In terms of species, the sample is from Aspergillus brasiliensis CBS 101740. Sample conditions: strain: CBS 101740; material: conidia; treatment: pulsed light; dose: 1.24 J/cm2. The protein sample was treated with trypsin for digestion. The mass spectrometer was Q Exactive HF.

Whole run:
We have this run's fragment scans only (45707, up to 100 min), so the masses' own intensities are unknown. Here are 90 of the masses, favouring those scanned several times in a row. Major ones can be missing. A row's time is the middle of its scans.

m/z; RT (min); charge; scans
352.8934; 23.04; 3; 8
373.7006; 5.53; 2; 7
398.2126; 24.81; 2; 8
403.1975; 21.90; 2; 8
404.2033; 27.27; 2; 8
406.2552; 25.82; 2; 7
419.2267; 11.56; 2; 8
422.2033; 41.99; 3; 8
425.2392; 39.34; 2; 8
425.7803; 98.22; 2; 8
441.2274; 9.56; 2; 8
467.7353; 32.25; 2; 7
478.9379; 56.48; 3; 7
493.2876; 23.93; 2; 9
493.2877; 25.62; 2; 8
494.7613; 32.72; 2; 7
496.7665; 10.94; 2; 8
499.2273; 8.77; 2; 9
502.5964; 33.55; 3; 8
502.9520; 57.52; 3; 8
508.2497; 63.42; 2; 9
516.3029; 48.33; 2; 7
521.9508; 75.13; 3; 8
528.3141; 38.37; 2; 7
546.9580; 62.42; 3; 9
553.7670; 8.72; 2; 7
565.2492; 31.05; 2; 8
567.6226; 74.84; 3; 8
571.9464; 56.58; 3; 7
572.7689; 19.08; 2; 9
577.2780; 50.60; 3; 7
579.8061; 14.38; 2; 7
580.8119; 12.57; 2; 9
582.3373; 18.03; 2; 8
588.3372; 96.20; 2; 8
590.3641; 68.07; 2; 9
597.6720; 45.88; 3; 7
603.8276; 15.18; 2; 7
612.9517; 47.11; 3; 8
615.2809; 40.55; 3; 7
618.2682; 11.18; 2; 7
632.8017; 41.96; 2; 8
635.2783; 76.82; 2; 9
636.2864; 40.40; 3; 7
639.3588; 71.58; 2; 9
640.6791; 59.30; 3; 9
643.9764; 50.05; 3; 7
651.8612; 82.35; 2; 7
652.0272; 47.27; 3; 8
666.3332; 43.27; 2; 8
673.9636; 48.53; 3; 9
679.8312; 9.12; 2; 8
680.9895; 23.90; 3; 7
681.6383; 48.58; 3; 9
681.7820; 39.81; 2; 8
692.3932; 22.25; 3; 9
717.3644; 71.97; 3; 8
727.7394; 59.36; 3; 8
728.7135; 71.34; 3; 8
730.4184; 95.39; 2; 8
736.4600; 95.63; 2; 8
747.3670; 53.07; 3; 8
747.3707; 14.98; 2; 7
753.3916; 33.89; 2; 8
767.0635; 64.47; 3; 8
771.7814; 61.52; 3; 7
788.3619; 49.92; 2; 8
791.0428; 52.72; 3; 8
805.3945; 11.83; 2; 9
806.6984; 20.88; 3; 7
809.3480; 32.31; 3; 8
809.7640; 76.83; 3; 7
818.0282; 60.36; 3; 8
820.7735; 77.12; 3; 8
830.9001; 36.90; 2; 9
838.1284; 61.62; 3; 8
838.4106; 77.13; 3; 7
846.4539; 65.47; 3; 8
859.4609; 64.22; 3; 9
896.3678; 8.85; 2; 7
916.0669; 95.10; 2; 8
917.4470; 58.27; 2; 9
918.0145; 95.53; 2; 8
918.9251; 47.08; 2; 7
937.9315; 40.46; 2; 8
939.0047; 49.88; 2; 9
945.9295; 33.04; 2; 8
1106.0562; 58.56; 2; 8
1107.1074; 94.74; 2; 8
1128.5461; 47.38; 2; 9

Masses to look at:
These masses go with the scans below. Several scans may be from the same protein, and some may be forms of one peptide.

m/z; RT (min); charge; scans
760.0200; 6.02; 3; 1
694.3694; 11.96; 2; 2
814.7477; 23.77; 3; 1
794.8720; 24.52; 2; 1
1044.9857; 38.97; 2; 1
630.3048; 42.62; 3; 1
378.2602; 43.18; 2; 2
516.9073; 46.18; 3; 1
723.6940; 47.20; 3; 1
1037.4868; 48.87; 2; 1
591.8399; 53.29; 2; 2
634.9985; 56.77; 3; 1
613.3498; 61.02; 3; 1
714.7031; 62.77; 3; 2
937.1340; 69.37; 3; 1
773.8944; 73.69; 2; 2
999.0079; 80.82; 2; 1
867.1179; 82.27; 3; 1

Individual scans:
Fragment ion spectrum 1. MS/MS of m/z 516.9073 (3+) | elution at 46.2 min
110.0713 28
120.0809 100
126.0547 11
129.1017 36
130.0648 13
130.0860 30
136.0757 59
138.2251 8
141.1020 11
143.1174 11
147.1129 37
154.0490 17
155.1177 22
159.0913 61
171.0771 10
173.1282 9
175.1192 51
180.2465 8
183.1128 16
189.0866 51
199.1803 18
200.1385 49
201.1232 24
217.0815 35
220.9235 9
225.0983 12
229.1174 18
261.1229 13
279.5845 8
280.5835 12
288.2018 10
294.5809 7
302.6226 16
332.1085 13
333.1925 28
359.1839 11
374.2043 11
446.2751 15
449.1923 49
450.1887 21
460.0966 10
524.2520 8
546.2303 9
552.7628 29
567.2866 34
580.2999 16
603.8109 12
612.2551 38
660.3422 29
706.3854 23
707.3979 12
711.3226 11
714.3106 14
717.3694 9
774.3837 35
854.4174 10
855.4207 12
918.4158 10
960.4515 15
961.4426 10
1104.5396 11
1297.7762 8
Assigned peaks: 175.1192 y1 | 288.2018 y2 | 580.2999 y4 | 717.3694 y5 | 359.1839 y5^2 | 774.3837 y6 | 960.4515 y7 | 524.2520 y8^2 | 1104.5396 y9 | 552.7628 y9^2 | 217.0815 b2 | 332.1085 b3 | 189.0866 a2 | 110.0713 imm H | 136.0757 imm Y | 159.0913 imm W
Candidate peptides:
  SEDLGSWGHEYIR (0.99)
Protein: 26S proteasome regulatory subunit RPN1 (ASPBRDRAFT_128498, A0A1L9UFP5)

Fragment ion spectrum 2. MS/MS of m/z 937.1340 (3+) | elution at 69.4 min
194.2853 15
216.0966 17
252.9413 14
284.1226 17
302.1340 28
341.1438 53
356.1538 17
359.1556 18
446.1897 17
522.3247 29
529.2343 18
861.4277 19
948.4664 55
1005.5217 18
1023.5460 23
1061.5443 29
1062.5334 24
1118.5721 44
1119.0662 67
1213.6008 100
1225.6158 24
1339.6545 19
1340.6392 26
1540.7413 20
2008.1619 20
Assigned peaks: 1213.6008 y11 | 1118.5721 y21^2 | 302.1340 b3 | 359.1556 b4 | 446.1897 b5 | 1061.5443 y20-17^2 | 284.1226 b3-18 | 341.1438 b4-18 | 216.0966 SQ internal | 522.3247 PPTII internal | 1119.0662 y21^2 M+1
Candidate peptides:
  [+42.0106]-SATGSQPPTIISANQTPEEEANLNVAK (0.60)
Protein: SnoaL-like domain-containing protein (ASPBRDRAFT_37866, A0A1L9UV18), if the peptide is right

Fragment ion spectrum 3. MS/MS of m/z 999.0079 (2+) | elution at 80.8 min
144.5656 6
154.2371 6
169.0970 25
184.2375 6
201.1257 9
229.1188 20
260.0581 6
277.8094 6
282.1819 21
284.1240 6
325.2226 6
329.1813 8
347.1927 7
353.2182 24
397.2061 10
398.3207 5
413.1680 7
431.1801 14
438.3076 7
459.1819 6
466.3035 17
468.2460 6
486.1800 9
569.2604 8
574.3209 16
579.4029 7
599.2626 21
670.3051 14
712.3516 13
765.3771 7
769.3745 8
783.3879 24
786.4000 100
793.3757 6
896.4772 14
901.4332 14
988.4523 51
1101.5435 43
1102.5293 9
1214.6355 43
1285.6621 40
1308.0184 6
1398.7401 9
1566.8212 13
Assigned peaks: 347.1927 y3 | 574.3209 y5 | 786.4000 y7 | 901.4332 y8 | 988.4523 y9 | 1101.5435 y10 | 1214.6355 y11 | 1285.6621 y12 | 1398.7401 y13 | 1566.8212 y15 | 229.1188 b2 | 431.1801 b4 | 599.2626 b6 | 712.3516 b7 | 783.3879 b8 | 896.4772 b9 | 329.1813 y3-18 | 769.3745 y7-17 | 413.1680 b4-18 | 765.3771 b8-18 | 201.1257 a2 | 169.0970 PA internal | 282.1819 PAL internal | 284.1240 DPA internal | 353.2182 PALA internal | 397.2061 DPAL internal | 466.3035 PALAL internal | 569.2604 PDNLE internal
Candidate peptides:
  IDSDPALALLSDPDNLEAK (0.99)
Protein: 26S proteasome regulatory subunit RPN1 (ASPBRDRAFT_128498, A0A1L9UFP5)

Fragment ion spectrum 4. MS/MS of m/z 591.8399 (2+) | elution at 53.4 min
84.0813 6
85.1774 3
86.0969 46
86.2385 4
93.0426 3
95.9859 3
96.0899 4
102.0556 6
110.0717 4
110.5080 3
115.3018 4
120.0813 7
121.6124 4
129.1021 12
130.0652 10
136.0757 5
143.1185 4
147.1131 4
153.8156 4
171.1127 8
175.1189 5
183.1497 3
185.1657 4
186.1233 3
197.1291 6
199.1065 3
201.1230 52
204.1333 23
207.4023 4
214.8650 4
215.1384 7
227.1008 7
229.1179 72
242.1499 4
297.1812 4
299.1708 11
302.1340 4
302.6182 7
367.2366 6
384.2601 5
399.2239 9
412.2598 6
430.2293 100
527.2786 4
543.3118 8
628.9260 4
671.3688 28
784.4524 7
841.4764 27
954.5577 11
Assigned peaks: 147.1131 y1 | 204.1333 y2 | 430.2293 y4 | 543.3118 y5 | 671.3688 y7 | 784.4524 y8 | 841.4764 y9 | 954.5577 y10 | 229.1179 b2 | 399.2239 b4 | 129.1021 y1-18 | 186.1233 y2-18 | 201.1230 a2 | 143.1185 IG-28 internal | 171.1127 IG internal | 199.1065 PE-28 internal | 227.1008 PE internal | 242.1499 LGA internal | 299.1708 GLGA internal | 84.0813 imm K-17 | 86.0969 imm L/I | 102.0556 imm E
Candidate peptides:
  VEIGLGAIPEGK (0.99)
Protein: Cytochrome b-c1 complex subunit Rieske, mitochondrial (ASPBRDRAFT_114846, A0A1L9UZM5)

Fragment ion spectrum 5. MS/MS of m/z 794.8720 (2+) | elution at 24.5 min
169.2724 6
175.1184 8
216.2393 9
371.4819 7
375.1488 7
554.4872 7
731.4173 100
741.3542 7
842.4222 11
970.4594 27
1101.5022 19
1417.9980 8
Assigned peaks: 175.1184 y1 | 741.3542 y6 | 842.4222 y7 | 970.4594 y9 | 1101.5022 y10 | 375.1488 b4
Candidate peptides:
  ASDTLMGATSQDVHR (0.90)
Protein: Uncharacterized protein (ASPBRDRAFT_452865, A0A1L9US92)

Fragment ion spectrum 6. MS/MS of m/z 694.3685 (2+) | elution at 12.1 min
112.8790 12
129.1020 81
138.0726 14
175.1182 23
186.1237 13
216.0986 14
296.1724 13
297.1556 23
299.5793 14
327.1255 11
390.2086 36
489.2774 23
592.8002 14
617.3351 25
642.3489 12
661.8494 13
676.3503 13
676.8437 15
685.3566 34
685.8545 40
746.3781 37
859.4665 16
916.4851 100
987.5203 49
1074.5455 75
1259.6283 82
Assigned peaks: 175.1182 y1 | 390.2086 y4 | 489.2774 y5 | 617.3351 y6 | 746.3781 y7 | 859.4665 y8 | 916.4851 y9 | 987.5203 y10 | 1074.5455 y11 | 1259.6283 y13 | 186.1237 b2 | 642.3489 b7 | 592.8002 y12-18^2 | 296.1724 b3-18 | 297.1556 b3-17 | 685.3566 parent-18^2 | 685.8545 parent-17^2 | 216.0986 QS internal
Candidate peptides:
  KGQSAGLEQVGASR (0.99)
Protein: Uncharacterized protein (ASPBRDRAFT_452865, A0A1L9US92)

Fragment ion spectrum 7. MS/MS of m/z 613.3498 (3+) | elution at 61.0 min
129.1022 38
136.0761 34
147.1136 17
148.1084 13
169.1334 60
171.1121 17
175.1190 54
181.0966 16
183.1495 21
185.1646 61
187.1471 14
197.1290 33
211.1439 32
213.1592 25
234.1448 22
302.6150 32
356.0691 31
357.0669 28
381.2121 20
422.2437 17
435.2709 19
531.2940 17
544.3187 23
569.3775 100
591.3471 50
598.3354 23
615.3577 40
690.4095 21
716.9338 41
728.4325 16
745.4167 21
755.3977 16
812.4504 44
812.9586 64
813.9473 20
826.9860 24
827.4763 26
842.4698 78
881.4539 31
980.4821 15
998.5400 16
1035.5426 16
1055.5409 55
Assigned peaks: nothing assigned
Candidate peptides: unknown

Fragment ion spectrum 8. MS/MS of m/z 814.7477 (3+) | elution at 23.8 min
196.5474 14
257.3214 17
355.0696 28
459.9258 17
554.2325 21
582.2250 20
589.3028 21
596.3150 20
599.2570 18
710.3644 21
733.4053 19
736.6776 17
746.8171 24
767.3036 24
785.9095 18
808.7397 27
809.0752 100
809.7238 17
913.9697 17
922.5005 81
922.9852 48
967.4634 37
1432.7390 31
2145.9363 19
Assigned peaks: 596.3150 y5 | 710.3644 y7 | 967.4634 y9 | 589.3028 y11^2 | 1432.7390 y14 | 922.5005 y18^2 | 599.2570 b5 | 913.9697 y18-17^2 | 582.2250 b5-17 | 808.7397 parent-18^3 | 809.0752 parent-17^3
Candidate peptides:
  QGEFHPSVKPTGPLEQGGHQVGR (0.90)
Protein: Uncharacterized protein (ASPBRDRAFT_452865, A0A1L9US92)

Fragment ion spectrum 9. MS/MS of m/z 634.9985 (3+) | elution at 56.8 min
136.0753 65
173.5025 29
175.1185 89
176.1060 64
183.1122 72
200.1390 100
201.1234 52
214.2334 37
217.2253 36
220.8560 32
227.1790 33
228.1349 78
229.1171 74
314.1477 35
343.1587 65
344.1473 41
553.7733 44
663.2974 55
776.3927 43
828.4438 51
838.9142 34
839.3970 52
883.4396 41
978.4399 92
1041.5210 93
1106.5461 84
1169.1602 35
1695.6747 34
Assigned peaks: 175.1185 y1 | 663.2974 y6 | 776.3927 y7 | 978.4399 y9 | 1106.5461 y10 | 553.7733 y10^2 | 228.1349 b2 | 343.1587 b3 | 200.1390 a2 | 201.1234 DI-28 internal | 229.1171 DI internal
Candidate peptides:
  LNDIDLIKSDINATSDR (0.90)
Protein: 26S proteasome regulatory subunit RPN1 (ASPBRDRAFT_128498, A0A1L9UFP5)

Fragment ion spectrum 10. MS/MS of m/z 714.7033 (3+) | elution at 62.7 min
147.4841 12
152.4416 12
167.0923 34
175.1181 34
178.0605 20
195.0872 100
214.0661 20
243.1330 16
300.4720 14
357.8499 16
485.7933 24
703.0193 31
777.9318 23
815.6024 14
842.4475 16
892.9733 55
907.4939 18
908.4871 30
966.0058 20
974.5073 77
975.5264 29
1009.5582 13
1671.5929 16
Assigned peaks: 175.1181 y1 | 485.7933 y8^2 | 777.9318 y14^2 | 842.4475 y15^2 | 892.9733 y16^2 | 974.5073 y17^2 | 195.0872 b2 | 167.0923 a2 | 243.1330 EL internal
Candidate peptides:
  GHYTEGAELVDQVVDVVRR (0.90)
Protein: Tubulin beta chain (ASPBRDRAFT_41588, A0A1L9UQR6)

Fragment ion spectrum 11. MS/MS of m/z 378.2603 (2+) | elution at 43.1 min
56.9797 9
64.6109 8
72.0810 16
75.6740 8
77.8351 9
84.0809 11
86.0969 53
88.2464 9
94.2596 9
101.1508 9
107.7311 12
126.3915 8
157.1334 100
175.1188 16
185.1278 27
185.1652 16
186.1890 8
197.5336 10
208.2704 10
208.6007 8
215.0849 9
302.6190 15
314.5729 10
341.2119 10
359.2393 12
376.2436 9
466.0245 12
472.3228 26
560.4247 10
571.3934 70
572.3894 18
Assigned peaks: 175.1188 y1 | 359.2393 y3 | 472.3228 y4 | 571.3934 y5 | 185.1278 b2 | 157.1334 a2 | 72.0810 imm V | 86.0969 imm L/I
Candidate peptides:
  AIVLAIR (0.90)
Protein: 26S proteasome regulatory subunit RPN1 (ASPBRDRAFT_128498, A0A1L9UFP5)

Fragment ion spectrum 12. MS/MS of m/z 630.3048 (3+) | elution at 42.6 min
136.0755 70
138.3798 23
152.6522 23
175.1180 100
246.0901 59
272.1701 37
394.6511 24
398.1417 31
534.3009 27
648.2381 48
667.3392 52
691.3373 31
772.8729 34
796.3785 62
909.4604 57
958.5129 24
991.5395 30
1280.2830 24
Assigned peaks: 175.1180 y1 | 272.1701 y2 | 534.3009 y4 | 691.3373 y12^2 | 772.8729 y13^2 | 246.0901 b2 | 136.0755 imm Y
Candidate peptides:
  MNVYFNEASGNKYVPR (0.90)
Protein: Tubulin beta chain (ASPBRDRAFT_41588, A0A1L9UQR6)

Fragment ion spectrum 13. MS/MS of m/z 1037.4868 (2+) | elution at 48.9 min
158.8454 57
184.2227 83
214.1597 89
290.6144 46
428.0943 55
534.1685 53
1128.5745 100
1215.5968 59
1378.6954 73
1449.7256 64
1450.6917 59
Assigned peaks: 1128.5745 y11 | 1215.5968 y12 | 1378.6954 y13 | 1449.7256 y14
Candidate peptides:
  EYMSIAYSPTQNQGAASVR at M+1 (0.60)
Protein: SnoaL-like domain-containing protein (ASPBRDRAFT_37866, A0A1L9UV18), if the peptide is right

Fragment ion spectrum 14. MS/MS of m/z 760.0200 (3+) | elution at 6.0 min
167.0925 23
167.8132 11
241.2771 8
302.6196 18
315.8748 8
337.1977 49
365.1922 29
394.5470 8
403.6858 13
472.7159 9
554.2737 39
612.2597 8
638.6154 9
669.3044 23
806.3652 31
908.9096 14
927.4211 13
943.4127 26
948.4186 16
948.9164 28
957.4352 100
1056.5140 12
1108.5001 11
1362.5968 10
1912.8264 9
Assigned peaks: 554.2737 y5 | 669.3044 y6 | 806.3652 y7 | 403.6858 y7^2 | 943.4127 y8 | 1056.5140 y9 | 908.9096 y17^2 | 957.4352 y18^2 | 365.1922 b4 | 948.4186 y18-18^2 | 948.9164 y18-17^2 | 337.1977 a4
Candidate peptides:
  GLGHPGSGQTSNELHHDGQHGR (0.90)
Protein: Uncharacterized protein (ASPBRDRAFT_452865, A0A1L9US92)

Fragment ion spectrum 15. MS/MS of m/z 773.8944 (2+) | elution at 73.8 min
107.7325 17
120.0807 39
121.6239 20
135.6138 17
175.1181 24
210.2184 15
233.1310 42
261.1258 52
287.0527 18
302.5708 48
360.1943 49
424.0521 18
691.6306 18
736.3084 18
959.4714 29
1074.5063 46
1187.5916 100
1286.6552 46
Assigned peaks: 175.1181 y1 | 959.4714 y8 | 1074.5063 y9 | 1187.5916 y10 | 1286.6552 y11 | 261.1258 b2 | 360.1943 b3 | 233.1310 a2
Candidate peptides:
  M[+15.9949]LVLDEADELLNR (0.90)
Protein: ATP-dependent RNA helicase FAL1 (ASPBRDRAFT_71910, A0A1L9UW26)

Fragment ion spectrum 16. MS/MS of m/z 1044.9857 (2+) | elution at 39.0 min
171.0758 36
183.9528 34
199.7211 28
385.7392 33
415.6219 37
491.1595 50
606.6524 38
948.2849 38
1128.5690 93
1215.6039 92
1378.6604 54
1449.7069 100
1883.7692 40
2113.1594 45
Assigned peaks: 1128.5690 y11 | 1215.6039 y12 | 1378.6604 y13 | 1449.7069 y14
Candidate peptides:
  EYM[+15.9949]SIAYSPTQNQGAASVR (0.60)
Protein: SnoaL-like domain-containing protein (ASPBRDRAFT_37866, A0A1L9UV18), if the peptide is right

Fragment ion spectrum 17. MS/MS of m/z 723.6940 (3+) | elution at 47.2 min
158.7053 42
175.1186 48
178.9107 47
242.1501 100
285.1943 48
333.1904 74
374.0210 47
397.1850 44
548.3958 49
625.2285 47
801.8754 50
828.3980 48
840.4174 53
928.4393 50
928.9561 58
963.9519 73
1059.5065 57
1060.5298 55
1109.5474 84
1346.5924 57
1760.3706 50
Assigned peaks: 333.1904 y2 | 1059.5065 y10 | 828.3980 y15^2 | 928.4393 y17^2 | 963.9519 y18^2 | 242.1501 b3 | 1109.5474 b11
Candidate peptides:
  GALAAEDRVPEPADTAAAEWK at M+1 (0.90)
Protein: Uncharacterized protein (ASPBRDRAFT_452865, A0A1L9US92)

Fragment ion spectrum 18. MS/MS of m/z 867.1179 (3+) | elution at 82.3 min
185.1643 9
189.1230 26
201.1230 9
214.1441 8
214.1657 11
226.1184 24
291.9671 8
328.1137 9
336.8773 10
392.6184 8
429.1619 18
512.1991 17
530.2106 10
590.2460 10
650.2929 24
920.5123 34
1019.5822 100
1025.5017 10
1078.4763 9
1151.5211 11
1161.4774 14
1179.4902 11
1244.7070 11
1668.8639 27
Assigned peaks: 189.1230 y2 | 920.5123 b9 | 1019.5822 b10 | 1244.7070 b12 | 1668.8639 b15 | 226.1184 PQ internal | 429.1619 PSED internal | 650.2929 PQYNF internal
Candidate peptides:
  KGPAPLNLEVPQYNFPSEDTLVIG at M+1 (0.55)
Protein: Cytochrome b-c1 complex subunit Rieske, mitochondrial (ASPBRDRAFT_114846, A0A1L9UZM5), if the peptide is right

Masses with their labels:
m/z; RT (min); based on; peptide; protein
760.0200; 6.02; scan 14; GLGHPGSGQTSNELHHDGQHGR; Uncharacterized protein (A0A1L9US92)
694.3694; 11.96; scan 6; KGQSAGLEQVGASR; Uncharacterized protein (A0A1L9US92)
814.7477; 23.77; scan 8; QGEFHPSVKPTGPLEQGGHQVGR; Uncharacterized protein (A0A1L9US92)
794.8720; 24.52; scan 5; ASDTLMGATSQDVHR; Uncharacterized protein (A0A1L9US92)
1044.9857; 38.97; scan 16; EYM[+15.9949]SIAYSPTQNQGAASVR (uncertain); SnoaL-like domain-containing protein (A0A1L9UV18), if the peptide is right
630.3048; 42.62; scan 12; MNVYFNEASGNKYVPR; Tubulin beta chain (A0A1L9UQR6)
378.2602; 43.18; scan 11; AIVLAIR; 26S proteasome regulatory subunit RPN1 (A0A1L9UFP5)
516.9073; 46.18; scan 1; SEDLGSWGHEYIR; 26S proteasome regulatory subunit RPN1 (A0A1L9UFP5)
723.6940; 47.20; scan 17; GALAAEDRVPEPADTAAAEWK at M+1; Uncharacterized protein (A0A1L9US92)
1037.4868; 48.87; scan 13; EYMSIAYSPTQNQGAASVR at M+1 (uncertain); SnoaL-like domain-containing protein (A0A1L9UV18), if the peptide is right
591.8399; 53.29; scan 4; VEIGLGAIPEGK; Cytochrome b-c1 complex subunit Rieske, mitochondrial (A0A1L9UZM5)
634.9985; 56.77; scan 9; LNDIDLIKSDINATSDR; 26S proteasome regulatory subunit RPN1 (A0A1L9UFP5)
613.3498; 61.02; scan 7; unlabelled; -
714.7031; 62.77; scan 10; GHYTEGAELVDQVVDVVRR; Tubulin beta chain (A0A1L9UQR6)
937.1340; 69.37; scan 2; [+42.0106]-SATGSQPPTIISANQTPEEEANLNVAK (uncertain); SnoaL-like domain-containing protein (A0A1L9UV18), if the peptide is right
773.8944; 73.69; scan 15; M[+15.9949]LVLDEADELLNR; ATP-dependent RNA helicase FAL1 (A0A1L9UW26)
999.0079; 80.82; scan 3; IDSDPALALLSDPDNLEAK; 26S proteasome regulatory subunit RPN1 (A0A1L9UFP5)
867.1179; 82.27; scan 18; KGPAPLNLEVPQYNFPSEDTLVIG at M+1 (uncertain); Cytochrome b-c1 complex subunit Rieske, mitochondrial (A0A1L9UZM5), if the peptide is right

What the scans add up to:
- Scans 1, 3, 9 and 11: 4 peptides of 26S proteasome regulatory subunit RPN1 (ASPBRDRAFT_128498, A0A1L9UFP5). These scans cover residues 165-177, 281-304 and 473-491 of its 914 residues.
- Scans 5, 6, 8, 14 and 17: 5 peptides of Uncharacterized protein (ASPBRDRAFT_452865, A0A1L9US92). These scans cover residues 15-37, 94-144 and 172-192 of its 205 residues.
- Scans 10 and 12: 2 peptides of Tubulin beta chain (ASPBRDRAFT_41588, A0A1L9UQR6). These scans cover residues 47-62 and 104-122 of its 447 residues.